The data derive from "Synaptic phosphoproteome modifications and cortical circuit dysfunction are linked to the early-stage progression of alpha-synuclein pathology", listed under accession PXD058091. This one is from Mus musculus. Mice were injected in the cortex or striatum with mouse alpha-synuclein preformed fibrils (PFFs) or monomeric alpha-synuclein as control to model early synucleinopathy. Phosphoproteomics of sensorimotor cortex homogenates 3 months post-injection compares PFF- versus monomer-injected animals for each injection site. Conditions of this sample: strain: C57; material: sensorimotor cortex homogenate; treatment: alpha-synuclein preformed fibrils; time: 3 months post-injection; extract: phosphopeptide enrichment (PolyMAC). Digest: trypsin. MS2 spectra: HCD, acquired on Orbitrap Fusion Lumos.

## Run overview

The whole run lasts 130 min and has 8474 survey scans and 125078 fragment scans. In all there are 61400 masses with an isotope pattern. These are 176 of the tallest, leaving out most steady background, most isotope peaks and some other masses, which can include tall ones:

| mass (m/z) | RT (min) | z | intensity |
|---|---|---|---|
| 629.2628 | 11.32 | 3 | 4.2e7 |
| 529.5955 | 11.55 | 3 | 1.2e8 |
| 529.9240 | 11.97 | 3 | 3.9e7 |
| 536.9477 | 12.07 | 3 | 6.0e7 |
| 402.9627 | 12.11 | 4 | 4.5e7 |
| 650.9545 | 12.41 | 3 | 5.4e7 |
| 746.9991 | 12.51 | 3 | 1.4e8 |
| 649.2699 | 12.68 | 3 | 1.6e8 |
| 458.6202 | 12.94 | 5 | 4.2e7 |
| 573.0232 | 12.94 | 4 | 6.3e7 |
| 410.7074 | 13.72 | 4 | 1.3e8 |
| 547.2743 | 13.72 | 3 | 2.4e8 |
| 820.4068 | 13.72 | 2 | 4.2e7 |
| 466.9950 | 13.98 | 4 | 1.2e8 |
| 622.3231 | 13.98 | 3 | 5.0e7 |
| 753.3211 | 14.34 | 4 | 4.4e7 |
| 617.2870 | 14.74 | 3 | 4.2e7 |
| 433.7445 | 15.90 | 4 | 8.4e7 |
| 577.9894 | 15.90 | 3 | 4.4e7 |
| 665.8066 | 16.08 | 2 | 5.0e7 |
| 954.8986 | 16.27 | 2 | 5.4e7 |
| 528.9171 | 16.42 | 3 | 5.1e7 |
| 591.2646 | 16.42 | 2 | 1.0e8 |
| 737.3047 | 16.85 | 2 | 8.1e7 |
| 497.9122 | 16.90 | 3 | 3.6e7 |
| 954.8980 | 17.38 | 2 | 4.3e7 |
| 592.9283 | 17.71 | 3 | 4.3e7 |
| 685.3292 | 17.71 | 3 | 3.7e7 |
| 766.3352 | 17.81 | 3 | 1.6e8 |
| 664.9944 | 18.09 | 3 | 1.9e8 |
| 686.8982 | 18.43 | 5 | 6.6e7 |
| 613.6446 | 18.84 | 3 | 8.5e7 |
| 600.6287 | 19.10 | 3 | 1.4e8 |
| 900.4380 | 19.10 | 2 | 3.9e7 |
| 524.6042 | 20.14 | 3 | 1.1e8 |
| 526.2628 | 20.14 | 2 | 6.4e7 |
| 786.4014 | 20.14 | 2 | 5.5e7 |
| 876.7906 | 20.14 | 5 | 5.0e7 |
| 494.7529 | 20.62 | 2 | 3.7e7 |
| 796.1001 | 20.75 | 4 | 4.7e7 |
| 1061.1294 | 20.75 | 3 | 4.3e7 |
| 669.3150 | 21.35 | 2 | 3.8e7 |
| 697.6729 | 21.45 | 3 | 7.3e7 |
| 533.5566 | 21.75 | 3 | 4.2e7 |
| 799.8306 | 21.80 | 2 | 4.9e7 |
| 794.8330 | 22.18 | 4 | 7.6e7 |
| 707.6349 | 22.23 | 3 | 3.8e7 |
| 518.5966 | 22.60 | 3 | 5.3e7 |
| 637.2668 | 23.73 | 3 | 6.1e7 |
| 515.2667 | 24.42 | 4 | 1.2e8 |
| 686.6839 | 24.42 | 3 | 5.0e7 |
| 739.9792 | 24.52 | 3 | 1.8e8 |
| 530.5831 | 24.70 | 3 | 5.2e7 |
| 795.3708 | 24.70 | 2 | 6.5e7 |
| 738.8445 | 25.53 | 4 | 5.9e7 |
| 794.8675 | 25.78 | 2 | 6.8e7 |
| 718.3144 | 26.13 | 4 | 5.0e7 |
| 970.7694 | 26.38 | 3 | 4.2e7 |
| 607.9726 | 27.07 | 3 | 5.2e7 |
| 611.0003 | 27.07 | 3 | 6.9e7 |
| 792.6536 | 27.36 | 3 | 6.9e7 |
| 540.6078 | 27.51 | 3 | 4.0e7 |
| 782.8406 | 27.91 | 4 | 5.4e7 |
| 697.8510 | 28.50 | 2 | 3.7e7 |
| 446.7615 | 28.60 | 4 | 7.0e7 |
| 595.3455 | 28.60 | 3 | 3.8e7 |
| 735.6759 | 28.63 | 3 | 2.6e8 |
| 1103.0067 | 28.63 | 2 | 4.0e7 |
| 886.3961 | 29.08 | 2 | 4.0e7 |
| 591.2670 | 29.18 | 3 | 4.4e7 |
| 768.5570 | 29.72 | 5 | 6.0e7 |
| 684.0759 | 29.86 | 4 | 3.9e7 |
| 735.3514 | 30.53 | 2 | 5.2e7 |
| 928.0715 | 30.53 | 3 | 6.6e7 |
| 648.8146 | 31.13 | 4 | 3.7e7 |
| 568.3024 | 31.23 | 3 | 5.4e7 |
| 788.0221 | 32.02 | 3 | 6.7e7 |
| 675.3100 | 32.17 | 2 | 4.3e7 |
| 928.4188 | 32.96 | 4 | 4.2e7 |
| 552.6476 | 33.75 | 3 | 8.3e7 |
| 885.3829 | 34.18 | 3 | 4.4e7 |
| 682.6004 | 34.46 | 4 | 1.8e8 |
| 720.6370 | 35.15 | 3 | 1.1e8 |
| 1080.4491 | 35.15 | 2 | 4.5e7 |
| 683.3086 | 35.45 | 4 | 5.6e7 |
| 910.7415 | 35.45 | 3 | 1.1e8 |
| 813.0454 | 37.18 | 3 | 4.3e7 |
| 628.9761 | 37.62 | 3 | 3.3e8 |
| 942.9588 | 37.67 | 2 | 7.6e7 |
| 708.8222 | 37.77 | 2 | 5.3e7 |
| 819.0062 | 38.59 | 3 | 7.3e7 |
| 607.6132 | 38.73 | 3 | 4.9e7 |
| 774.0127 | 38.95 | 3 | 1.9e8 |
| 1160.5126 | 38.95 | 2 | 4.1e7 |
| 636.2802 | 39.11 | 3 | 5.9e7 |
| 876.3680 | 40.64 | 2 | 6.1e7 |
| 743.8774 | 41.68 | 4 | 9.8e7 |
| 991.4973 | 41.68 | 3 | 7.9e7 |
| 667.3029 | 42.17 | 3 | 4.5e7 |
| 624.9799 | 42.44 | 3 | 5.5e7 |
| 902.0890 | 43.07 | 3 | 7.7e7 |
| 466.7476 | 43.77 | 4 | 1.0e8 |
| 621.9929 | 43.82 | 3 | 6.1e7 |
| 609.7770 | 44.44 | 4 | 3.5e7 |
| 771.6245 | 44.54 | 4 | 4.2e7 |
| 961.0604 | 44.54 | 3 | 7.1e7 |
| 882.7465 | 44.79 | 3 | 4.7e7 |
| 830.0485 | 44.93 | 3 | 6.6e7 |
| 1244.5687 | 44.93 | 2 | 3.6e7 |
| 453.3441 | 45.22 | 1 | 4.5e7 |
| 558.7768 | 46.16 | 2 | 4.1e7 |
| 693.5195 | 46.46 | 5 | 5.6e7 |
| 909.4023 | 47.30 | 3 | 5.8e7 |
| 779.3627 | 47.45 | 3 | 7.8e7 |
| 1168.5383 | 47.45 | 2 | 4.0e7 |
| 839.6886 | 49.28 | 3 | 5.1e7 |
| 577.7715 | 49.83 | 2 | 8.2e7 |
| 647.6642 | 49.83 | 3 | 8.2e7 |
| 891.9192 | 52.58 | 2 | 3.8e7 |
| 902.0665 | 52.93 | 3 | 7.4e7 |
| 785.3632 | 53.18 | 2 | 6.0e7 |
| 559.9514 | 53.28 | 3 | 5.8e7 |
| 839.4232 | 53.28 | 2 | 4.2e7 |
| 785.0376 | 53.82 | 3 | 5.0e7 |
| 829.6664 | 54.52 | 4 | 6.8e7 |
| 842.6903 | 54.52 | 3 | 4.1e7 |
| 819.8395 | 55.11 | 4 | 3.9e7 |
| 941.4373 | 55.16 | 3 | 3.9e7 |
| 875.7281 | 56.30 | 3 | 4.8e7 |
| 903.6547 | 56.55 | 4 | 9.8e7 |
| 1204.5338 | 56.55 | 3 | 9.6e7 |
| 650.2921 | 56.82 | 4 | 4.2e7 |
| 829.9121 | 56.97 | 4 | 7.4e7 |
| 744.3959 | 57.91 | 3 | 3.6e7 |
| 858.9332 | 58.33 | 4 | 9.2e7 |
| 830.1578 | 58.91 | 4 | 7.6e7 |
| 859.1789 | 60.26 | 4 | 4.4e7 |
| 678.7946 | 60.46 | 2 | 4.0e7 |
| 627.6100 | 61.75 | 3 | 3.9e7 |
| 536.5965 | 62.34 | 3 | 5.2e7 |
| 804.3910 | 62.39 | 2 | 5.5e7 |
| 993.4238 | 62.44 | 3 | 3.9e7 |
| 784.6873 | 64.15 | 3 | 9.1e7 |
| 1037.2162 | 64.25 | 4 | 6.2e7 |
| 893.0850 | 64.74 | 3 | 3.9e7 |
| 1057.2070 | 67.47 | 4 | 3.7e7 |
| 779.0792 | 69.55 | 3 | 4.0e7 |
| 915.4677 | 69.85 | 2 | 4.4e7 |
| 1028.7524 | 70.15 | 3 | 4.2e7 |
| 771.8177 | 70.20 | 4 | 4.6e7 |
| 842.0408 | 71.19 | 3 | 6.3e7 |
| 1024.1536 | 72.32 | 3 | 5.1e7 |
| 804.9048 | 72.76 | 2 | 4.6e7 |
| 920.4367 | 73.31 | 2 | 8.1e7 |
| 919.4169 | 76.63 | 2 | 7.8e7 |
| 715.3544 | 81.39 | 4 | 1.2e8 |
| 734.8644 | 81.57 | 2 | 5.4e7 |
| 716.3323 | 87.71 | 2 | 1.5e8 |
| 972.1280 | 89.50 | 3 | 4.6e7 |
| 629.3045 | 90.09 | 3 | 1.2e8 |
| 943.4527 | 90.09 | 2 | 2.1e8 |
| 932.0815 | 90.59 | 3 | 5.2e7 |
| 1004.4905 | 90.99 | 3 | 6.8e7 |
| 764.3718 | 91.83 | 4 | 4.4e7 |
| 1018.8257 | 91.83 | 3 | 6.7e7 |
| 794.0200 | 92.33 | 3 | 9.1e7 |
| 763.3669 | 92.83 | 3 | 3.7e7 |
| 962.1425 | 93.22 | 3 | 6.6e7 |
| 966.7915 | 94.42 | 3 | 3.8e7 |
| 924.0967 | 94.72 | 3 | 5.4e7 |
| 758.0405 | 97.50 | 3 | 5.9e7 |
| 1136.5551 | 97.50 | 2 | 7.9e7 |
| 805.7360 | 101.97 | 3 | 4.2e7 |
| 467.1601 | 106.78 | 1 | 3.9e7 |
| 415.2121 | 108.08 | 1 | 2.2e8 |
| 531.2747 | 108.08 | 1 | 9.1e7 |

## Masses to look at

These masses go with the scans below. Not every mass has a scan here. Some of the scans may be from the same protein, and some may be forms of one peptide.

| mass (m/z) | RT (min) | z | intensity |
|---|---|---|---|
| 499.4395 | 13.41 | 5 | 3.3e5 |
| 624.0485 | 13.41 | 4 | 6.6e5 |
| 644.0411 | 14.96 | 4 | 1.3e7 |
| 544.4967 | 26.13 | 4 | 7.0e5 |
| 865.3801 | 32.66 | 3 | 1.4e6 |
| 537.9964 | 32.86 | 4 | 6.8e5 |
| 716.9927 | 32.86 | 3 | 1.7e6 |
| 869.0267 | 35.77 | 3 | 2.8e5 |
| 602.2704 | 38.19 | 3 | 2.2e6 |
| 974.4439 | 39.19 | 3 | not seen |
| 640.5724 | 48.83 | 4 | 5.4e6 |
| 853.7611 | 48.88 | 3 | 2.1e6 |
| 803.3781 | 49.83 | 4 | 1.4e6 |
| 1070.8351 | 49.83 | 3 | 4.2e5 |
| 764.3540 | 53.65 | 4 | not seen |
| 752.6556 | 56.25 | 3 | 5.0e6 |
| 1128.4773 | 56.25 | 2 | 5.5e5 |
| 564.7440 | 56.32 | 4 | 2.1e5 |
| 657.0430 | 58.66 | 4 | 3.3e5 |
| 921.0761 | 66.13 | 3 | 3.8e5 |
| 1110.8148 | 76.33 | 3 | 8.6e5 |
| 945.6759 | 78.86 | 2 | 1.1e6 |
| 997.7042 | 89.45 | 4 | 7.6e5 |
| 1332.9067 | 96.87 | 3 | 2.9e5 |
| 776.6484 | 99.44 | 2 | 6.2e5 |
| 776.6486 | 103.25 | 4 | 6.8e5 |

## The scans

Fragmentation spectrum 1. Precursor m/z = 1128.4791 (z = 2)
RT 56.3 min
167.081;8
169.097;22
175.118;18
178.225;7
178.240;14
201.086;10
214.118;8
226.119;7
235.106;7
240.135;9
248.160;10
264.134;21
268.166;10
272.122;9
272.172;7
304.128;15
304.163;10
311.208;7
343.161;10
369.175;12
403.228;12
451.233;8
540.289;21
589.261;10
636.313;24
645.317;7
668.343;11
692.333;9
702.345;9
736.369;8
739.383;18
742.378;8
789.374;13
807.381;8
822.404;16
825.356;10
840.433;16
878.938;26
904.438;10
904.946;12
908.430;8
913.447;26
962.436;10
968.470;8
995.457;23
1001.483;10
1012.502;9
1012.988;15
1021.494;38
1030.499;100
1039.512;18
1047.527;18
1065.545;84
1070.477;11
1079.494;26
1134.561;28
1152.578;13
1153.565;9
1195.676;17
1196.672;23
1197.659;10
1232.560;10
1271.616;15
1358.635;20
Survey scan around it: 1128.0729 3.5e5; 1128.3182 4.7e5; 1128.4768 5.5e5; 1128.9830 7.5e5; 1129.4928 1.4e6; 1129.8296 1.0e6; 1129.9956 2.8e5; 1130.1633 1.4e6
Best match: SFS[+79.9663]LGDLSHS[+79.9663]PQTAQHVER (0.95)
Peak annotations:
| m/z | ion |
|---|---|
| 1065.55 | y(9) |
| 1134.56 | y(10)-H3PO4 |
| 1079.49 | precursor-H3PO4++ |
| 878.94 | y(16)-H3PO4++ |
| 636.31 | y(11)-H3PO4++ |
| 540.29 | y(4) |
| 1358.64 | y(12)-H3PO4 |
| 175.12 | y(1) |
| 1047.53 | y(9)-H2O |
| 739.38 | y(6) |
| 822.40 | y(15)-H3PO4++ |
| 840.43 | y(7) |
| 304.13 | b(3)-H3PO4 |
| 1271.62 | y(11)-H3PO4 |
| 789.37 | b(8)-H3PO4 |
| 403.23 | y(3) |
| 668.34 | y(5) |
| 589.26 | b(6)-H3PO4 |
| 1232.56 | y(10) |
| 962.44 | y(17)-H3PO4++ |
| 304.16 | y(2) |
| 702.35 | b(7)-H3PO4 |
| 736.37 | y(13)-H3PO4++ |
| 226.12 | int. PQ |
| 235.11 | b(2) |

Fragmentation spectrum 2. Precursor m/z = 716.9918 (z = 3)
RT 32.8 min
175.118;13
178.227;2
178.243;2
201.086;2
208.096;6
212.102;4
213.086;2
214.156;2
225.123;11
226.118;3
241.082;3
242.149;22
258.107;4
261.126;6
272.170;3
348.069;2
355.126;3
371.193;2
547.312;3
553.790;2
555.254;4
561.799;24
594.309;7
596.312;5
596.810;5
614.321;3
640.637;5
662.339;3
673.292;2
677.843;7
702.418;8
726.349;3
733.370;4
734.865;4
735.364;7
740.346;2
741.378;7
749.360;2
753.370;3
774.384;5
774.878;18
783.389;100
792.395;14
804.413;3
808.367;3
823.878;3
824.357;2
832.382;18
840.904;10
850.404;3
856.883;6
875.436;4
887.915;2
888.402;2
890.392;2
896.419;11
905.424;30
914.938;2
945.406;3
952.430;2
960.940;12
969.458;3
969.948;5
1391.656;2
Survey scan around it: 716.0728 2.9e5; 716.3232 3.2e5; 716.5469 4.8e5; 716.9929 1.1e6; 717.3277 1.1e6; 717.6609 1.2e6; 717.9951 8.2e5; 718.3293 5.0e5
Best match: LQEDPNYS[+79.9663]PQRFPNAHR (0.99)
Peak annotations:
| m/z | ion |
|---|---|
| 783.39 | y(13)-H3PO4++ |
| 905.42 | y(15)-H3PO4++ |
| 561.80 | y(9)++ |
| 242.15 | b(2) |
| 832.38 | y(13)++ |
| 175.12 | y(1) |
| 225.12 | b(2)-NH3 |
| 840.90 | y(14)-H3PO4++ |
| 677.84 | y(11)-H3PO4++ |
| 741.38 | y(6) |
| 594.31 | y(5) |
| 596.81 | y(10)-H3PO4++ M+1 |
| 596.31 | y(10)-H3PO4++ |
| 258.11 | int. QE |
| 212.10 | int. PN |
| 734.87 | y(12)-H3PO4++ |
| 969.46 | y(16)-H3PO4++ |
| 226.12 | int. PQ |
| 945.41 | y(15)-H2O++ |
| 371.19 | b(3) |
| 213.09 | int. DP |
| 214.16 | a(2) |

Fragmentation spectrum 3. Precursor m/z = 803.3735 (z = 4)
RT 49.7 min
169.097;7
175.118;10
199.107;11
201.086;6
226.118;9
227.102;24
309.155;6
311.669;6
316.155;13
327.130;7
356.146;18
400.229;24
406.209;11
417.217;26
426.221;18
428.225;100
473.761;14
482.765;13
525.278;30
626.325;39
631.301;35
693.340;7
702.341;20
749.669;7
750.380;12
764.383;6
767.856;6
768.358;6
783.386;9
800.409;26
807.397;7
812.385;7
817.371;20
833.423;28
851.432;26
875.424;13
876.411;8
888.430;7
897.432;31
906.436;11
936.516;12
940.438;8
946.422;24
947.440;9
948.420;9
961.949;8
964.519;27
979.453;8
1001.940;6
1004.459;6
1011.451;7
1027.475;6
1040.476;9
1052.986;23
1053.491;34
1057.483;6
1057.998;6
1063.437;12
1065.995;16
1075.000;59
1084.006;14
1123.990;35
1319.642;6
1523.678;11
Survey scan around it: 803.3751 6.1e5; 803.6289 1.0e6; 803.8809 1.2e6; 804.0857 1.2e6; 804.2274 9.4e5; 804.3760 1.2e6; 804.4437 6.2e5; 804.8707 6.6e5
Best match: RVGDPPQTLPEEPMEVQGAERTS[+79.9663]PEPQR (0.80) or RVGDPPQTLPEEPMEVQGAERT[+79.9663]SPEPQR (0.10)
Peak annotations (best match):
| m/z | ion |
|---|---|
| 428.23 | b(4) |
| 1075.00 | y(19)-H3PO4++ |
| 626.33 | y(5) |
| 1123.99 | y(19)++ |
| 897.43 | y(16)-H3PO4++ |
| 525.28 | b(5) |
| 833.42 | b(8)-H2O |
| 964.52 | b(9) |
| 851.43 | b(8) |
| 417.22 | b(8)-H2O++ |
| 946.42 | y(16)++ |
| 400.23 | y(3) |
| 227.10 | int. PE |
| 426.22 | b(8)++ |
| 356.15 | int. PEE |
| 473.76 | b(9)-H2O++ |
| 482.77 | b(9)++ |
| 750.38 | b(7) |
| 199.11 | int. PE-CO |
| 175.12 | y(1) |
| 783.39 | y(14)-H3PO4++ |
| 226.12 | int. PQ |
| 961.95 | y(17)-H3PO4++ |
| 888.43 | b(16)++ |
| 749.67 | y(19)+++ |
| 768.36 | y(13)++ M+1 |
| 201.09 | int. AE |
| 767.86 | y(13)++ |
| 311.67 | b(6)++ |
| 1319.64 | b(12) |
| 1001.94 | y(17)-H2O++ |

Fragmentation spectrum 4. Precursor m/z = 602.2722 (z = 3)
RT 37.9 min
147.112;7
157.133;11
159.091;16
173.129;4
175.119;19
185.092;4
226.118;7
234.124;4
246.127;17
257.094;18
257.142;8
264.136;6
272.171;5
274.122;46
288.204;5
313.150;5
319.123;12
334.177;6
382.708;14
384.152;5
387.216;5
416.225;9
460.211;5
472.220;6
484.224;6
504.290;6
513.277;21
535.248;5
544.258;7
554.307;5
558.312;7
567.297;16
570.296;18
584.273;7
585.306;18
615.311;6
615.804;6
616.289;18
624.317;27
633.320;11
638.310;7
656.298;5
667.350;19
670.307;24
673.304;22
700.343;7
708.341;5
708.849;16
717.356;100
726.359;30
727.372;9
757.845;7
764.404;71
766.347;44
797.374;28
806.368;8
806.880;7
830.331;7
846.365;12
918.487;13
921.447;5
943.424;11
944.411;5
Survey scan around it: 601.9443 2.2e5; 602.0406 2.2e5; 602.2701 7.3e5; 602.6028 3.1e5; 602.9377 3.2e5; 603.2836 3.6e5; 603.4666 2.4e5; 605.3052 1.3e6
Best match: LC[+57.0215]WNGSRS[+79.9663]PPGPPGSR (0.75) or LC[+57.0215]WNGS[+79.9663]RSPPGPPGSR (0.20)
Peak annotations (best match):
| m/z | ion |
|---|---|
| 717.36 | y(14)-H3PO4++ |
| 764.40 | y(8) |
| 274.12 | b(2) |
| 766.35 | y(14)++ |
| 797.37 | y(15)-H3PO4++ |
| 624.32 | y(13)-H3PO4++ |
| 673.30 | y(13)++ |
| 513.28 | y(5) |
| 667.35 | y(7) |
| 175.12 | y(1) |
| 616.29 | y(12)++ |
| 570.30 | y(6) |
| 246.13 | a(2) |
| 567.30 | y(12)-H3PO4++ |
| 159.09 | W immonium |
| 382.71 | y(8)++ |
| 846.37 | y(15)++ |
| 943.42 | b(8)-H3PO4 |
| 416.23 | y(4) |
| 257.14 | y(5)++ |
| 544.26 | y(10)++ |
| 334.18 | y(7)++ |
| 472.22 | b(8)-H3PO4++ |
| 535.25 | y(10)-H2O++ |

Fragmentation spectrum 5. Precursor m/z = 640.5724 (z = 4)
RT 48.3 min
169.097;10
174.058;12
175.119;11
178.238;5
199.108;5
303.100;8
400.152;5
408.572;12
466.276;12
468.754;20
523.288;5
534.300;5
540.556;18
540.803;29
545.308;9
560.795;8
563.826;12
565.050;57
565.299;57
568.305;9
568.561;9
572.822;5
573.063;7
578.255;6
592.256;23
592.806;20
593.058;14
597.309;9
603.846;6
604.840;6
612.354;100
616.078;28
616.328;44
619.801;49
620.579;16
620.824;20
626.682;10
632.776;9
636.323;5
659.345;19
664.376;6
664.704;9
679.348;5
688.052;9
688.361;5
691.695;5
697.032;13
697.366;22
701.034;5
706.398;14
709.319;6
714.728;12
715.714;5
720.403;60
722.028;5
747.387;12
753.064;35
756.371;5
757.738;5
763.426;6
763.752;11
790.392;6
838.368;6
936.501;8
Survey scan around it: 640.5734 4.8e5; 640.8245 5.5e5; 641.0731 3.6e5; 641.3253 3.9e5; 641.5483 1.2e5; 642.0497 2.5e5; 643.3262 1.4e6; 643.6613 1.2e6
Best match: [+42.0106]-MEPALGSERRS[+79.9663]PPGPGVPRPPPR (0.85) or [+42.0106]-MEPALGS[+79.9663]ERRSPPGPGVPRPPPR (0.05)
Peak annotations (best match):
| m/z | ion |
|---|---|
| 612.35 | y(12)++ |
| 565.30 | y(21)++++ M+1 |
| 565.05 | y(21)++++ |
| 619.80 | b(11)-H3PO4++ |
| 616.33 | precursor-H3PO4++++ M+1 |
| 753.06 | y(21)+++ |
| 616.08 | precursor-H3PO4++++ |
| 697.37 | y(19)+++ M+1 |
| 697.03 | y(19)+++ |
| 408.57 | y(12)+++ |
| 563.83 | y(11)++ |
| 174.06 | b(1) |
| 466.28 | y(4) |
| 175.12 | y(1) |
| 568.31 | y(15)+++ |
| 597.31 | y(22)++++ |
| 303.10 | b(2) |
| 603.85 | y(12)-NH3++ |
| 400.15 | b(3) |

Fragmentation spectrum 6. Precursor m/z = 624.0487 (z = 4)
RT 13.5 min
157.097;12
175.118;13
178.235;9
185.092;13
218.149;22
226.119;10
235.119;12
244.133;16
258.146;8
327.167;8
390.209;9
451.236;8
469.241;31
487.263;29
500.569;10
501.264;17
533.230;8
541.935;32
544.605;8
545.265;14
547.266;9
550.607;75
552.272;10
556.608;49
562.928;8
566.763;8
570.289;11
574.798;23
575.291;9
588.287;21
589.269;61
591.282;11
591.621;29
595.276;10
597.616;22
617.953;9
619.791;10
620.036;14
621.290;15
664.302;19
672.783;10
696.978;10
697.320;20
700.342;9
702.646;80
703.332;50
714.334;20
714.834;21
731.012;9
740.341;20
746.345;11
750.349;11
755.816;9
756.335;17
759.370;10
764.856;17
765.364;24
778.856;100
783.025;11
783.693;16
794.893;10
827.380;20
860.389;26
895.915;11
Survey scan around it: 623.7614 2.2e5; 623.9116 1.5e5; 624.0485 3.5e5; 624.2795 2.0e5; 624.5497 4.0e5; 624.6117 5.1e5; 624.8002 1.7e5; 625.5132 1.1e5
Best match: RTQSSGQDGRPQEEPHAEDLQK (0.98)
Peak annotations:
| m/z | ion |
|---|---|
| 778.86 | b(14)++ |
| 702.65 | b(19)+++ |
| 589.27 | y(10)-H2O++ |
| 703.33 | y(19)+++ |
| 469.24 | y(8)++ |
| 860.39 | b(8) |
| 597.62 | b(16)+++ |
| 714.83 | b(13)++ M+1 |
| 740.34 | b(20)+++ |
| 827.38 | b(15)++ |
| 714.33 | b(13)++ |
| 664.30 | b(18)+++ |
| 621.29 | b(17)+++ |
| 545.27 | y(14)+++ |
| 620.04 | precursor-NH3++++ M+1 |
| 235.12 | int. PH |
| 783.03 | b(21)+++ |
| 895.92 | b(16)++ |
| 619.79 | precursor-NH3++++ |
| 226.12 | int. PQ |
| 258.15 | y(2)-NH3 |

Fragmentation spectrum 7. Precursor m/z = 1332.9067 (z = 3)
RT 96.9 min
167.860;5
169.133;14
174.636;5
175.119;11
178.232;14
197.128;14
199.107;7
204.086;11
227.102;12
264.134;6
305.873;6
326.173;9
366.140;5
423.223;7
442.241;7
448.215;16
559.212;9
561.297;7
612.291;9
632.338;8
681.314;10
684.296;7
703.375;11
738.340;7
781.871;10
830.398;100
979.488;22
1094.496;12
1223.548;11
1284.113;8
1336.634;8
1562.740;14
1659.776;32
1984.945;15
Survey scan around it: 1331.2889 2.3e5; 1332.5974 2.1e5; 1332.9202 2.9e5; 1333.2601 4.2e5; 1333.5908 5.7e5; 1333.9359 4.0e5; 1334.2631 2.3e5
Best match: unassigned

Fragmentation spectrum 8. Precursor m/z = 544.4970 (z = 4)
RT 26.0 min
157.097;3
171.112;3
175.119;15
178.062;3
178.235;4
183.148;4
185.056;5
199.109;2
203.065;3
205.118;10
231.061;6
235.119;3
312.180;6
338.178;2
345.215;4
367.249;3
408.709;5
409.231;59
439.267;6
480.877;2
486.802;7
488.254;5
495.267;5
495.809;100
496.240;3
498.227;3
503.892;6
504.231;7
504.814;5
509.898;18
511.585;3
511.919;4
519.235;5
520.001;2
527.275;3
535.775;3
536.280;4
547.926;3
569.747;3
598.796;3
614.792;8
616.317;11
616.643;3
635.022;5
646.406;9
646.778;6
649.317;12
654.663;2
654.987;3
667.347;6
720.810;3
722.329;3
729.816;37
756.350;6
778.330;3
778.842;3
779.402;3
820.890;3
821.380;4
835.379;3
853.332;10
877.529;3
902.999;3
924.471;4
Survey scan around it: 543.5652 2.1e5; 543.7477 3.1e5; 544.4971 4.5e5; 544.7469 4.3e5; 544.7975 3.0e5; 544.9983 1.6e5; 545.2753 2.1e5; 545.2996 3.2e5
Best match: DDTSRYDERPGPS[+79.9663]PLPHR (0.99)
Peak annotations:
| m/z | ion |
|---|---|
| 409.23 | y(3) |
| 729.82 | b(13)-H3PO4++ |
| 175.12 | y(1) |
| 853.33 | b(7) |
| 205.12 | y(3)++ |
| 646.78 | b(11)++ |
| 231.06 | b(2) |
| 312.18 | y(2) |
| 498.23 | int. DERP |
| 203.07 | a(2) |
| 569.75 | b(9)++ |
| 520.00 | precursor-H3PO4++++ |

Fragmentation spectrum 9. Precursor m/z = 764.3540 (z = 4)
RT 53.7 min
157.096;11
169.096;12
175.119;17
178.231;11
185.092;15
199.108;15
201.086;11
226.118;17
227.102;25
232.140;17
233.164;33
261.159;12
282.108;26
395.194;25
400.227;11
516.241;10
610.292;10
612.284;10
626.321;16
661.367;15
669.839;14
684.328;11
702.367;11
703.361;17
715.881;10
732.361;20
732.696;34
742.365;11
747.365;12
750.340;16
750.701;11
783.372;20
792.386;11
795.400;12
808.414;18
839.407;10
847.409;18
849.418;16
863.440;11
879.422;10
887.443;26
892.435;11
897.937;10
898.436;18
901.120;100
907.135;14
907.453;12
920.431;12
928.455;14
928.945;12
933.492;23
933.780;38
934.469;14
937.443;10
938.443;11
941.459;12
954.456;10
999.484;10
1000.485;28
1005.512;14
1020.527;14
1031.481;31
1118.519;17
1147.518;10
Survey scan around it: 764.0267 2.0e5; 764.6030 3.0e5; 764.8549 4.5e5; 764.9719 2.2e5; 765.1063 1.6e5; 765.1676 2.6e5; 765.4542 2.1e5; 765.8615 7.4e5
Best match: VGDPPQTLPEEPMEVQGAERTS[+79.9663]PEPQR (0.45) or VGDPPQT[+79.9663]LPEEPMEVQGAERTSPEPQR (0.05) or VGDPPQTLPEEPMEVQGAERT[+79.9663]SPEPQR (0.05) or other (0.45)
Peak annotations (best match):
| m/z | ion |
|---|---|
| 808.41 | b(8) |
| 175.12 | y(1) |
| 626.32 | y(5) |
| 157.10 | b(2) |
| 400.23 | y(3) |

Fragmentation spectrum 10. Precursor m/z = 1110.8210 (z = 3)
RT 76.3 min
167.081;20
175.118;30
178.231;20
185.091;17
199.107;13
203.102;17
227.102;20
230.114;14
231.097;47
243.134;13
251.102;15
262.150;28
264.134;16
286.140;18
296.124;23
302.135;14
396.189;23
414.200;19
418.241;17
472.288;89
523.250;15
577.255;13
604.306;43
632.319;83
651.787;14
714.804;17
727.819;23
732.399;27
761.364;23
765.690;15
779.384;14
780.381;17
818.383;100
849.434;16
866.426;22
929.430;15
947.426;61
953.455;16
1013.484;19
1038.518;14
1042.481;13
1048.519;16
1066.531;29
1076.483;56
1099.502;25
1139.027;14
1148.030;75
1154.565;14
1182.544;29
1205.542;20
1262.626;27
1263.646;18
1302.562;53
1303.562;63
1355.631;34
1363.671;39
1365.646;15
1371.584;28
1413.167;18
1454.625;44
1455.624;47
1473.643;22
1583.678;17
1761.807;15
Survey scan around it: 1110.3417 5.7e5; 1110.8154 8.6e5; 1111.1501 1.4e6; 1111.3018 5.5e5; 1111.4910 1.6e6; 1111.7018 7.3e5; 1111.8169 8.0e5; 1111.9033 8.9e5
Best match: KISSESFSSLSSDYLETS[+79.9663]PEEEGEC[+57.0215]PLSR (0.85) or other (0.15)
Peak annotations:
| m/z | ion |
|---|---|
| 818.38 | y(7) |
| 472.29 | y(4) |
| 632.32 | b(6) |
| 1303.56 | y(11) M+1 |
| 947.43 | y(8) |
| 1302.56 | y(11) |
| 231.10 | int. ET |
| 1355.63 | b(13) |
| 175.12 | y(1) |
| 1066.53 | b(10) |
| 262.15 | y(2) |
| 1371.58 | y(12)-H3PO4 |
| 761.36 | y(6) |
| 866.43 | b(8) |
| 227.10 | int. PE |
| 203.10 | int. ET-CO |
| 1048.52 | b(10)-H2O |
| 953.46 | b(9) |
| 651.79 | y(11)++ |
| 779.38 | b(7) |
| 199.11 | int. PE-CO |
| 243.13 | int. LE |

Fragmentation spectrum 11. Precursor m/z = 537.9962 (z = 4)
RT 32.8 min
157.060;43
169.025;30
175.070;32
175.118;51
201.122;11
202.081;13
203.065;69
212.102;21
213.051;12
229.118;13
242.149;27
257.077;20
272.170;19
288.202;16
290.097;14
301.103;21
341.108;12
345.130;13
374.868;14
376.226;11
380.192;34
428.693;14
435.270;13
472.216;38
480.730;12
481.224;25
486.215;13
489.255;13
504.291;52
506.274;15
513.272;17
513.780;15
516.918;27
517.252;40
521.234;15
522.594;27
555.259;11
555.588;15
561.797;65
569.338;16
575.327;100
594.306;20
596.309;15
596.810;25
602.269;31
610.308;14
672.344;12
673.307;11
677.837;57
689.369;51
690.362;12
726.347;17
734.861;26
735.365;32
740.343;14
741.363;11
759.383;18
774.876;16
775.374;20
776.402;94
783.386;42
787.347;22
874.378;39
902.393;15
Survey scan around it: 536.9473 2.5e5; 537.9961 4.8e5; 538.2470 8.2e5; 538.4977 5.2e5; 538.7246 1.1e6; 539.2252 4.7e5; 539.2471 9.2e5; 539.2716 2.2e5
Same neutral mass as scan 2, in a different charge state and at about the same time. Shared peaks include that scan's b(2), y(1), y(5) and y(9)++.
Best match: LQEDPNYS[+79.9663]PQRFPNAHR (0.99)
Peak annotations:
| m/z | ion |
|---|---|
| 561.80 | y(9)++ |
| 677.84 | y(11)-H3PO4++ |
| 175.12 | y(1) |
| 783.39 | y(13)-H3PO4++ |
| 735.37 | y(12)-H3PO4++ M+1 |
| 242.15 | b(2) |
| 734.86 | y(12)-H3PO4++ |
| 594.31 | y(5) |
| 513.27 | y(8)++ |
| 596.31 | y(10)-H3PO4++ |
| 555.59 | y(13)+++ M+1 |
| 374.87 | y(9)+++ |
| 486.22 | b(4) |
| 555.26 | y(13)+++ |

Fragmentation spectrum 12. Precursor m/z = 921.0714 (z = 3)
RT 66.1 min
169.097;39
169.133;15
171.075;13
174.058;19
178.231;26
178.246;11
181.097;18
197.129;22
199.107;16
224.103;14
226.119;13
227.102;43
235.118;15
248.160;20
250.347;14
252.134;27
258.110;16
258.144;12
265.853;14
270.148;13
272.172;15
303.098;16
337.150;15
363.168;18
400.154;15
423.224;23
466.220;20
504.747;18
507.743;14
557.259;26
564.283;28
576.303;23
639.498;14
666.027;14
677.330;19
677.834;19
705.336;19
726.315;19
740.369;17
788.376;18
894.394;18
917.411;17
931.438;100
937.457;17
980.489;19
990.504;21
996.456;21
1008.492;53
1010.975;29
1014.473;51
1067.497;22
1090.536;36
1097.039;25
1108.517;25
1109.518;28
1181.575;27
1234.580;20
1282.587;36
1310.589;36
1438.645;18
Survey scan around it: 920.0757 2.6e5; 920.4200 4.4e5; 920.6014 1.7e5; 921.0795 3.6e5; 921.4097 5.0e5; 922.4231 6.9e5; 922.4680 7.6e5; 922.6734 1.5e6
Best match: [+42.0106]-MEPATAPRPDMAPELT[+79.9663]PEEEQATK (0.90)
Peak annotations:
| m/z | ion |
|---|---|
| 931.44 | y(8) |
| 1014.47 | y(9)-H3PO4 |
| 1282.59 | a(12) |
| 1310.59 | b(12) |
| 1010.98 | y(18)-H3PO4++ |
| 1109.52 | b(10) M+1 |
| 564.28 | y(10)-H3PO4++ |
| 1097.04 | y(20)-H3PO4++ |
| 1108.52 | b(10) |
| 576.30 | y(5) |
| 466.22 | y(8)++ |
| 248.16 | y(2) |
| 726.32 | y(12)++ |
| 705.34 | y(6) |
| 677.83 | y(12)-H3PO4++ M+1 |
| 174.06 | b(1) |
| 677.33 | y(12)-H3PO4++ |
| 303.10 | b(2) |
| 400.15 | b(3) |
| 507.74 | y(9)-H3PO4++ |

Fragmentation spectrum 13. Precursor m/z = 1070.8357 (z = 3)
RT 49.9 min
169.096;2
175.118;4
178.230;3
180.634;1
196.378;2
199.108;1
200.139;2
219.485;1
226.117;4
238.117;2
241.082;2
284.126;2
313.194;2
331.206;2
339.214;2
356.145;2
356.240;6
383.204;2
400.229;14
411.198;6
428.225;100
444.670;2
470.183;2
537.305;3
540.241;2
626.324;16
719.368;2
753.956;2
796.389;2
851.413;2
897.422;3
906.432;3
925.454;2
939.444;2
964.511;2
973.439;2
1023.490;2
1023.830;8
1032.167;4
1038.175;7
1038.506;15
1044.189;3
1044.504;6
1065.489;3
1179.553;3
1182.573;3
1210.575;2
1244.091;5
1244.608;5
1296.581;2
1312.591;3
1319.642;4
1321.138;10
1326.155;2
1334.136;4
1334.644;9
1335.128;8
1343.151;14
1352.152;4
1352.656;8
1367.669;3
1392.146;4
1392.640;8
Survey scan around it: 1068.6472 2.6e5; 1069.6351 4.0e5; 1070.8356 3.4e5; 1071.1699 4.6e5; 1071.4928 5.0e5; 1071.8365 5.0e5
Best match: RVGDPPQTLPEEPMEVQGAERTS[+79.9663]PEPQR (0.85) or RVGDPPQTLPEEPMEVQGAERT[+79.9663]SPEPQR (0.05)
Peak annotations (best match):
| m/z | ion |
|---|---|
| 428.23 | b(4) |
| 626.32 | y(5) |
| 1038.51 | precursor-H3PO4+++ M+1 |
| 400.23 | y(3) |
| 1343.15 | y(24)-H3PO4++ |
| 1392.64 | y(24)++ M+1 |
| 1038.18 | precursor-H3PO4+++ |
| 411.20 | b(4)-NH3 |
| 1244.09 | b(23)-H3PO4++ |
| 226.12 | int. PQ |
| 175.12 | y(1) |
| 1392.15 | y(24)++ |
| 1319.64 | b(12) |
| 897.42 | y(16)-H3PO4++ |
| 537.31 | int. PPQTL |
| 964.51 | b(9) |
| 356.15 | int. PEE |
| 383.20 | y(3)-NH3 |
| 796.39 | y(7)-H3PO4 |
| 313.19 | b(3) |

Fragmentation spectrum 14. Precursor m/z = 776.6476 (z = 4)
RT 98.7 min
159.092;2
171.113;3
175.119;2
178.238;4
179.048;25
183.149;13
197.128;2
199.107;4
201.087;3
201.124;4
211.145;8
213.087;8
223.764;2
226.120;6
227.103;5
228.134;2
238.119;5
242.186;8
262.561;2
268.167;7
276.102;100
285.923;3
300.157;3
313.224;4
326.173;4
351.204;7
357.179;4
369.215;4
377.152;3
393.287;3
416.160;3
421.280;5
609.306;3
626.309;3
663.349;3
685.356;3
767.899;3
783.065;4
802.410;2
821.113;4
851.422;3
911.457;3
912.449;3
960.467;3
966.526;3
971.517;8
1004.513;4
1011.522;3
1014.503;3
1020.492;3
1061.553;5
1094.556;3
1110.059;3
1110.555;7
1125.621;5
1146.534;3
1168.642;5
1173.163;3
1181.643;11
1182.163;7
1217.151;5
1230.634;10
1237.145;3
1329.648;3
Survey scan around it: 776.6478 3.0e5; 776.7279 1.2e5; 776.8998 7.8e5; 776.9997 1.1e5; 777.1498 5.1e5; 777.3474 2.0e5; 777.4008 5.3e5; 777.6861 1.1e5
Best match: LKAEVSSSIYFHKPRES[+79.9663]PPLLPLGTPC[+57.0215] (0.65) or LKAEVS[+79.9663]SSIYFHKPRESPPLLPLGTPC[+57.0215] (0.10) or LKAEVSSS[+79.9663]IYFHKPRESPPLLPLGTPC[+57.0215] (0.05) or LKAEVSS[+79.9663]SIYFHKPRESPPLLPLGTPC[+57.0215] (0.05) or other (0.15)
Peak annotations (best match):
| m/z | ion |
|---|---|
| 276.10 | y(2) |
| 179.05 | y(1) |
| 183.15 | int. PL-CO |
| 1181.64 | b(21)-H3PO4++ |
| 1230.63 | b(21)++ |
| 242.19 | b(2) |
| 971.52 | b(17)-H3PO4++ |
| 211.15 | int. PL |
| 268.17 | int. PLG |
| 421.28 | int. PPLL |
| 1061.55 | b(10)-NH3 |
| 369.22 | int. PLGT |
| 783.07 | b(20)+++ |
| 201.12 | int. SI |
| 199.11 | int. TP |
| 313.22 | b(3) |
| 1020.49 | b(17)++ |
| 201.09 | int. AE |
| 377.15 | y(3) |
| 416.16 | y(4)-H2O |
| 171.11 | int. LG |
| 300.16 | int. AEV |

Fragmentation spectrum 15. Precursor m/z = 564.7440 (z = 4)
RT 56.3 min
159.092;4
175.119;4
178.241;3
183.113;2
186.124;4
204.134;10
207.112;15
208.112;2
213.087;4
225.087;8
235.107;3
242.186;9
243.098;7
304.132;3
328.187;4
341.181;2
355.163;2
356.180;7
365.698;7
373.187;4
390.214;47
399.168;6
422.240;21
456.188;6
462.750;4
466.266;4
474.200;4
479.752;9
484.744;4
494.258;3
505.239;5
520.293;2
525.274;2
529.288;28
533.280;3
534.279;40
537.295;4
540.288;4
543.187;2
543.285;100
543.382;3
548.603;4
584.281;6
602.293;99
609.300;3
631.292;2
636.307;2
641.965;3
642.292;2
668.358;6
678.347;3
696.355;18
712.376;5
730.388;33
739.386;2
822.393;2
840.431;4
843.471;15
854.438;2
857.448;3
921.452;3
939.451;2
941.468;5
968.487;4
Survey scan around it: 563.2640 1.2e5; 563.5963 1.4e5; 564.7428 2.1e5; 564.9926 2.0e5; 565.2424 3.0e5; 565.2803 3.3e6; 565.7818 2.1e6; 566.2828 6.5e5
The same neutral mass as scan 1, at another charge and at about the same time. Shared peaks include scan 1's b(2), y(1), y(4), y(5), y(6) and y(7).
Best match: SFS[+79.9663]LGDLSHS[+79.9663]PQTAQHVER (0.65) or S[+79.9663]FSLGDLSHS[+79.9663]PQTAQHVER (0.10) or SFS[+79.9663]LGDLS[+79.9663]HSPQTAQHVER (0.10) or other (0.15)
Peak annotations (best match):
| m/z | ion |
|---|---|
| 207.11 | a(2) |
| 668.36 | y(5) |
| 840.43 | y(7) |
| 484.74 | y(8)++ |
| 968.49 | y(8) |
| 540.29 | y(4) |
| 175.12 | y(1) |
| 235.11 | b(2) |
| 533.28 | y(9)++ |
| 304.13 | b(3)-H3PO4 |
| 822.39 | y(15)-H3PO4++ |
| 636.31 | y(11)-H3PO4++ |
| 739.39 | y(6) |

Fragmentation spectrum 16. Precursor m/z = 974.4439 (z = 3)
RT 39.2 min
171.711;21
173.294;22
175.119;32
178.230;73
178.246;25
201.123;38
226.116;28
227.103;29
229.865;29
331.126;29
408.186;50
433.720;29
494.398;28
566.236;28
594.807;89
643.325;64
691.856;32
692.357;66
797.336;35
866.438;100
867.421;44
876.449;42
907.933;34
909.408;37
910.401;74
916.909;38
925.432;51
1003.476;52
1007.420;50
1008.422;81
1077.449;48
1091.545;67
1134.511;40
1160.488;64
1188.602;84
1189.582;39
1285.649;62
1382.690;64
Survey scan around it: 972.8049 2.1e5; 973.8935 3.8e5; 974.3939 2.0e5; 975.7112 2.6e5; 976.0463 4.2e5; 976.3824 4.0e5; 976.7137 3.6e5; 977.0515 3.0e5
Best match: T[+79.9663]QSPEHSSPGPGPEAPPPPQPPAPEAER (0.25) or TQS[+79.9663]PEHSSPGPGPEAPPPPQPPAPEAER (0.20) or TQSPEHSS[+79.9663]PGPGPEAPPPPQPPAPEAER (0.10) or other (0.45)
Peak annotations (best match):
| m/z | ion |
|---|---|
| 866.44 | y(8) |
| 594.81 | y(11)++ |
| 1188.60 | y(11) |
| 1091.55 | y(10) |
| 643.33 | y(12)++ |
| 1382.69 | y(13) |
| 1285.65 | y(12) |
| 691.86 | y(13)++ |
| 175.12 | y(1) |
| 433.72 | y(8)++ |

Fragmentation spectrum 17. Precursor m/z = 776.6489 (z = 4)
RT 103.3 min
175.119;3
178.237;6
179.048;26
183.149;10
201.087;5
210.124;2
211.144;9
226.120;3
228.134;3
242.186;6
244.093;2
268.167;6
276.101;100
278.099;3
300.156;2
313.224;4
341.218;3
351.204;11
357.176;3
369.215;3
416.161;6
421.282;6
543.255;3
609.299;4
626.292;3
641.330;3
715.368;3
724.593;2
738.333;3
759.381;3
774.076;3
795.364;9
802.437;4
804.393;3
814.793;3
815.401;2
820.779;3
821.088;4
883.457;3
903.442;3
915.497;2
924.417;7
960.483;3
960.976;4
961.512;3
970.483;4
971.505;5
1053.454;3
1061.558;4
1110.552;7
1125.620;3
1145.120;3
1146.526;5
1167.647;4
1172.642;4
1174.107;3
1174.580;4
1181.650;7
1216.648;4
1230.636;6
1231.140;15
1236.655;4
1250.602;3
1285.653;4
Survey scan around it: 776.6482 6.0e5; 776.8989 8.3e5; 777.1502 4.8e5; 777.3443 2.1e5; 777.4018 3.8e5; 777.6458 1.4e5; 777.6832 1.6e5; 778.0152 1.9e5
Best match: LKAEVSSSIYFHKPRES[+79.9663]PPLLPLGTPC[+57.0215] (0.80) or other (0.20)
Peak annotations:
| m/z | ion |
|---|---|
| 276.10 | y(2) |
| 179.05 | y(1) |
| 1231.14 | b(21)++ M+1 |
| 183.15 | int. PL-CO |
| 211.14 | int. PL |
| 1181.65 | b(21)-H3PO4++ |
| 421.28 | int. PPLL |
| 268.17 | int. PLG |
| 416.16 | y(4)-H2O |
| 242.19 | b(2) |
| 1230.64 | b(21)++ |
| 201.09 | int. AE |
| 971.51 | b(17)-H3PO4++ |
| 1061.56 | b(10)-NH3 |
| 802.44 | b(8) |
| 313.22 | b(3) |
| 626.29 | y(6)-H2O |
| 369.22 | int. PLGT |
| 1174.11 | b(20)++ |
| 300.16 | int. AEV |

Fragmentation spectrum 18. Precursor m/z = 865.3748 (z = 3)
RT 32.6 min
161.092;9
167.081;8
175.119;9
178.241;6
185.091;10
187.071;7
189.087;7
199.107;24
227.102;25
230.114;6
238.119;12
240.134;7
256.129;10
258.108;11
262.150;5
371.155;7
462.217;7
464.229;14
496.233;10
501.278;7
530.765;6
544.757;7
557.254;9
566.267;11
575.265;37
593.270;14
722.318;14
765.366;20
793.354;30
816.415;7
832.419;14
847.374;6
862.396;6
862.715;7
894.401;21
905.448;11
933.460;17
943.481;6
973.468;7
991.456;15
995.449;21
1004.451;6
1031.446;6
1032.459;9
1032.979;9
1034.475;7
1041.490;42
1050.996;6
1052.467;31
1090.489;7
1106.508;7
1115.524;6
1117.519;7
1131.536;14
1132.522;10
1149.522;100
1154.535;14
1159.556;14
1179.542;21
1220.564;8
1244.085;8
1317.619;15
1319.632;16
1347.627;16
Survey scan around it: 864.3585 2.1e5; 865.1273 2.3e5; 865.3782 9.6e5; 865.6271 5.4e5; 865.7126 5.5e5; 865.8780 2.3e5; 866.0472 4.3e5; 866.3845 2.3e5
Best match: TSPEPQRENAS[+79.9663]PAPGTTAEEAMSR (0.90)
Peak annotations:
| m/z | ion |
|---|---|
| 1149.52 | y(11) |
| 1041.49 | y(20)-H3PO4++ |
| 575.27 | y(11)++ |
| 1052.47 | y(10) |
| 793.35 | y(7) |
| 227.10 | int. PE |
| 199.11 | int. PE-CO |
| 894.40 | y(8) |
| 995.45 | y(9) |
| 1179.54 | b(11)-H3PO4 |
| 1347.63 | b(13)-H3PO4 |
| 1317.62 | y(13) |
| 1154.54 | y(22)-H3PO4++ |
| 593.27 | y(5) |
| 722.32 | y(6) |
| 464.23 | y(4) |
| 238.12 | int. PGT-H2O |
| 566.27 | y(11)-H2O++ |
| 185.09 | int. SP |
| 256.13 | int. PGT |
| 557.25 | int. PGTTAE |
| 175.12 | y(1) |
| 161.09 | a(2) |
| 167.08 | int. SP-H2O |
| 1220.56 | y(12) |
| 189.09 | b(2) |
| 1090.49 | y(20)++ |
| 1034.48 | y(10)-H2O |
| 262.15 | y(2) |

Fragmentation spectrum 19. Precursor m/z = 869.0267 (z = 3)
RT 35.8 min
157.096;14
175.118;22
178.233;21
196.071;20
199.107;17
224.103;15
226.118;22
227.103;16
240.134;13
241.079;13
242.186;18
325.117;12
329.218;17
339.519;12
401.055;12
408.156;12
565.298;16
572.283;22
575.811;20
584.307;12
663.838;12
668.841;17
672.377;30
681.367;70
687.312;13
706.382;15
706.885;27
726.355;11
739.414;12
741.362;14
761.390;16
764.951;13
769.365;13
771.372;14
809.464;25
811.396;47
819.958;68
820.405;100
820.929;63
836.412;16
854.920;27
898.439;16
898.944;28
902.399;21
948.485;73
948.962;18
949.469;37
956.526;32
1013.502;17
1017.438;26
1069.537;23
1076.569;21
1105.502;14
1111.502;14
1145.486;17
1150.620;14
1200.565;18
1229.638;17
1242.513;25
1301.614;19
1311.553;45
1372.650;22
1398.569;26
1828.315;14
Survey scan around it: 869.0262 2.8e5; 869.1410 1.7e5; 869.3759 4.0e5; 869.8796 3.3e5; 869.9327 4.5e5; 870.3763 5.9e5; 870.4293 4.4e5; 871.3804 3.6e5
Best match: S[+79.9663]TSS[+79.9663]GETSSGLDADGHFKPSPQPR (0.25) or S[+79.9663]TS[+79.9663]SGETSSGLDADGHFKPSPQPR (0.25) or S[+79.9663]T[+79.9663]SSGETSSGLDADGHFKPSPQPR (0.15) or STS[+79.9663]S[+79.9663]GETSSGLDADGHFKPSPQPR (0.10) or other (0.25)
Peak annotations (best match):
| m/z | ion |
|---|---|
| 681.37 | y(6) |
| 811.40 | y(15)++ |
| 949.47 | y(18)++ M+1 |
| 956.53 | y(8) |
| 898.94 | y(17)++ M+1 |
| 854.92 | y(16)++ |
| 809.46 | y(7) |
| 175.12 | y(1) |
| 1076.57 | y(9)-NH3 |
| 575.81 | y(10)++ |
| 948.96 | y(18)++ |
| 668.84 | y(12)++ |
| 898.44 | y(17)++ |
| 1150.62 | y(10) |
| 584.31 | y(5) |
| 726.36 | y(13)++ |

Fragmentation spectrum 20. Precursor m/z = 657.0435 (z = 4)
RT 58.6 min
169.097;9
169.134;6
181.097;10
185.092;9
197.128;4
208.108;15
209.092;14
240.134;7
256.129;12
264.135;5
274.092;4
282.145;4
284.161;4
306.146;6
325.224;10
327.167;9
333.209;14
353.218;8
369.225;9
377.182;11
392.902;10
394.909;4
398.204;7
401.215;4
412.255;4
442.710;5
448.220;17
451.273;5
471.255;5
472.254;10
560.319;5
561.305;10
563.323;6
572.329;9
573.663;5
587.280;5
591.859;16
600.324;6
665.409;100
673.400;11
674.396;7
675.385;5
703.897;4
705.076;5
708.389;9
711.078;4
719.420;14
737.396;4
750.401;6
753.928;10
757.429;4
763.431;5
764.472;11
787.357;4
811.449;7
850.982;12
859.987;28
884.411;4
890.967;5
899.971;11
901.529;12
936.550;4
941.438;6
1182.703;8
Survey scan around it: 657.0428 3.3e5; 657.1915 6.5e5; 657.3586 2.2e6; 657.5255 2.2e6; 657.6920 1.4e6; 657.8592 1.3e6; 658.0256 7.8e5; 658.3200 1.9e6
Best match: [+42.0106]-AAAAAVGPGLGSGPGDS[+79.9663]PEGPEADAPER (0.70) or [+42.0106]-AAAAAVGPGLGS[+79.9663]GPGDSPEGPEADAPER (0.20)
Peak annotations (best match):
| m/z | ion |
|---|---|
| 256.13 | b(3) |
| 472.25 | y(4) |
| 327.17 | b(4) |
| 185.09 | b(2) |
| 398.20 | b(5) |
| 941.44 | y(9) |
| 587.28 | y(5) |
| 442.71 | y(8)++ |
| 884.41 | y(8) |
| 401.22 | y(3) |
| 787.36 | y(7) |

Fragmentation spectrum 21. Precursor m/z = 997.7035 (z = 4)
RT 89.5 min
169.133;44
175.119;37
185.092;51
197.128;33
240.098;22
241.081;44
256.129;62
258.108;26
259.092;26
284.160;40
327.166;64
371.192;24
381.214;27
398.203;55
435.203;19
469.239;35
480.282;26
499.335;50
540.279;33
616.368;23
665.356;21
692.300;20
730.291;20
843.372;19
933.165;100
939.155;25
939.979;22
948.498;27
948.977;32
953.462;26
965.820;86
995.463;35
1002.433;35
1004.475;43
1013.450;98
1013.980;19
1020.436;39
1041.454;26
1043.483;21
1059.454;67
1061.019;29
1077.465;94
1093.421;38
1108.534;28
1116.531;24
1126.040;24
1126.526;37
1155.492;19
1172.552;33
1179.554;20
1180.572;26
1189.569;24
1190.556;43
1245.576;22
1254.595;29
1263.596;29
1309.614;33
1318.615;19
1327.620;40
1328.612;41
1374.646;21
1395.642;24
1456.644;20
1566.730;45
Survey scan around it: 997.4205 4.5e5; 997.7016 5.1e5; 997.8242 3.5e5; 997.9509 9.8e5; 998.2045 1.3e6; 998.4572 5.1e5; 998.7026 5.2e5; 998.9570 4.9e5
Best match: VPSPVSSEDDLQEEEQLEQAIKEHLGPGS[+79.9663]SQEMER (0.55) or VPSPVSSEDDLQEEEQLEQAIKEHLGPGSS[+79.9663]QEMER (0.45)
Peak annotations (best match):
| m/z | ion |
|---|---|
| 1013.45 | b(10) |
| 1059.45 | y(10)-H3PO4 |
| 1566.73 | y(14)-H3PO4 |
| 169.13 | a(2) |
| 1004.48 | y(18)-H3PO4++ |
| 284.16 | b(3) |
| 175.12 | y(1) |
| 1126.53 | b(11) |
| 1002.43 | y(9)-H3PO4 |
| 197.13 | b(2) |
| 1254.60 | b(12) |
| 1061.02 | y(19)-H3PO4++ |
| 381.21 | b(4) |
| 480.28 | b(5) |
| 371.19 | int. LQE |
| 1189.57 | y(21)-H3PO4++ |
| 692.30 | y(5) |
| 435.20 | y(3) |
| 1318.62 | y(23)-H3PO4++ |

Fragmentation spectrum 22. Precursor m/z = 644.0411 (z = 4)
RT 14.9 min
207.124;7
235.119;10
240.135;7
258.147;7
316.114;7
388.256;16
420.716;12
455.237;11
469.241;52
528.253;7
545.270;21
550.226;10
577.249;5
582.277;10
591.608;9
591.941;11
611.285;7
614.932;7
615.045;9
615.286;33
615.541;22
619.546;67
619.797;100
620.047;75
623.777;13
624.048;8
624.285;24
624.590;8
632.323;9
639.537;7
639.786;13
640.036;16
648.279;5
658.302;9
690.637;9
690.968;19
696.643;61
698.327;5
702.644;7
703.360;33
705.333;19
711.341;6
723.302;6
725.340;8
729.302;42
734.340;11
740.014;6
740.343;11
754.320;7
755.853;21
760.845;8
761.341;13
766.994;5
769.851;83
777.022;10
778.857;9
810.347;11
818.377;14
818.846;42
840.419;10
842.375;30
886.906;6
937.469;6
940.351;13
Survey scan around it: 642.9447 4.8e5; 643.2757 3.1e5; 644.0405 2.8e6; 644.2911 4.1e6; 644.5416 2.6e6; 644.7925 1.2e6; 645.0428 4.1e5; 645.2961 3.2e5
Best match: RTQS[+79.9663]SGQDGRPQEEPHAEDLQK (0.45) or RTQSS[+79.9663]GQDGRPQEEPHAEDLQK (0.30) or RT[+79.9663]QSSGQDGRPQEEPHAEDLQK (0.25)
Peak annotations (best match):
| m/z | ion |
|---|---|
| 619.80 | precursor-H3PO4++++ M+1 |
| 769.85 | b(14)-H3PO4++ |
| 620.05 | precursor-H3PO4++++ M+2 |
| 619.55 | precursor-H3PO4++++ |
| 469.24 | y(8)++ |
| 729.30 | b(19)+++ |
| 818.85 | b(14)++ |
| 703.36 | y(6) |
| 842.38 | b(8)-H3PO4 |
| 545.27 | y(14)+++ |
| 705.33 | b(13)-H3PO4++ |
| 690.97 | b(18)+++ |
| 640.04 | precursor-NH3++++ M+1 |
| 388.26 | y(3) |
| 818.38 | b(15)-H3PO4++ |
| 940.35 | b(8) |
| 639.79 | precursor-NH3++++ |
| 420.72 | y(7)++ |
| 455.24 | b(4)-H3PO4 |
| 235.12 | int. PH |
| 840.42 | y(7) |
| 550.23 | int. PHAED |
| 632.32 | y(5) |
| 258.15 | y(2)-NH3 |
| 639.54 | precursor-H2O++++ |
| 207.12 | int. PH-CO |
| 528.25 | b(10)-H3PO4++ |
| 754.32 | b(13)++ |
| 316.11 | int. AED |
| 937.47 | y(8) |
| 886.91 | b(16)-H3PO4++ |
| 766.99 | b(20)+++ |
| 577.25 | b(10)++ |

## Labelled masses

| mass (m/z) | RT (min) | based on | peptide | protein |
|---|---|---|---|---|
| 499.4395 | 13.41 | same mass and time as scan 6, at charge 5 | RTQSSGQDGRPQEEPHAEDLQK | Pip5k1c |
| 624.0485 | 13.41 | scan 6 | RTQSSGQDGRPQEEPHAEDLQK | Pip5k1c |
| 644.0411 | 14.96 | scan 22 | RTQS[+79.9663]SGQDGRPQEEPHAEDLQK (site uncertain) | Pip5k1c |
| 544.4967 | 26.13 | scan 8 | DDTSRYDERPGPS[+79.9663]PLPHR | Snrnp70 |
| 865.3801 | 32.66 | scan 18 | TSPEPQRENAS[+79.9663]PAPGTTAEEAMSR | Bag6 |
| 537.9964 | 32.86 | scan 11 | LQEDPNYS[+79.9663]PQRFPNAHR | Bag6 |
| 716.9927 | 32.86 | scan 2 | LQEDPNYS[+79.9663]PQRFPNAHR | Bag6 |
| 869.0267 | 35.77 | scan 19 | S[+79.9663]TSS[+79.9663]GETSSGLDADGHFKPSPQPR (only a guess) | Map9, if the peptide is right |
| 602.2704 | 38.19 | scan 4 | LC[+57.0215]WNGSRS[+79.9663]PPGPPGSR (site uncertain) | Gucy1a2 |
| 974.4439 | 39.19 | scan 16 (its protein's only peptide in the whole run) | T[+79.9663]QSPEHSSPGPGPEAPPPPQPPAPEAER (only a guess) | Klhl17, if the peptide is right (rests on one peptide) |
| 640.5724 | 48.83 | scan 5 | [+42.0106]-MEPALGSERRS[+79.9663]PPGPGVPRPPPR (site uncertain) | Tmem163 |
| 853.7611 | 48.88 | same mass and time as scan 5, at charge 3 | [+42.0106]-MEPALGSERRS[+79.9663]PPGPGVPRPPPR (site uncertain) | Tmem163 |
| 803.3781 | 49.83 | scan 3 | RVGDPPQTLPEEPMEVQGAERTS[+79.9663]PEPQR (site uncertain) | Bag6 |
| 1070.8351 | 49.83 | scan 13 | RVGDPPQTLPEEPMEVQGAERTS[+79.9663]PEPQR (site uncertain) | Bag6 |
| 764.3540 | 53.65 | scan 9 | VGDPPQTLPEEPMEVQGAERTS[+79.9663]PEPQR (only a guess) | Bag6, if the peptide is right |
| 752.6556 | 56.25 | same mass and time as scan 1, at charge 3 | SFS[+79.9663]LGDLSHS[+79.9663]PQTAQHVER | Ccdc177 |
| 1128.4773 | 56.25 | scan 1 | SFS[+79.9663]LGDLSHS[+79.9663]PQTAQHVER | Ccdc177 |
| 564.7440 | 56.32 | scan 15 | SFS[+79.9663]LGDLSHS[+79.9663]PQTAQHVER (site uncertain) | Ccdc177 |
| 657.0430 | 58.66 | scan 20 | [+42.0106]-AAAAAVGPGLGSGPGDS[+79.9663]PEGPEADAPER (site uncertain) | Vps51 |
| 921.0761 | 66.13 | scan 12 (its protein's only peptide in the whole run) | [+42.0106]-MEPATAPRPDMAPELT[+79.9663]PEEEQATK | Ptpn9 (rests on one peptide) |
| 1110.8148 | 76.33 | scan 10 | KISSESFSSLSSDYLETS[+79.9663]PEEEGEC[+57.0215]PLSR | Gucy1a2 |
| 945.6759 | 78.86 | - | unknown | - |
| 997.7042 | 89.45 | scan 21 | VPSPVSSEDDLQEEEQLEQAIKEHLGPGS[+79.9663]SQEMER (site uncertain) | Scg2 |
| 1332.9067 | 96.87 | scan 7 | unknown | - |
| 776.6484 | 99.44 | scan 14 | LKAEVSSSIYFHKPRES[+79.9663]PPLLPLGTPC[+57.0215] (site uncertain) | Gpr37l1 |
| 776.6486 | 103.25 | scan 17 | LKAEVSSSIYFHKPRES[+79.9663]PPLLPLGTPC[+57.0215] (uncertain) | Gpr37l1, if the peptide is right |

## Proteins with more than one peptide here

- Scans 2, 3, 11, 13 and 18: 3 peptides of Large proline-rich protein BAG6 (Bag6, Q9Z1R2). These scans cover residues 964-1008 and 1132-1148 of its 1154 residues. Scan 9 may belong here too.
- Scans 4 and 10: 2 peptides of Guanylate cyclase soluble subunit alpha-2 (Gucy1a2, F8VQK3). These scans cover residues 5-49 of its 730 residues.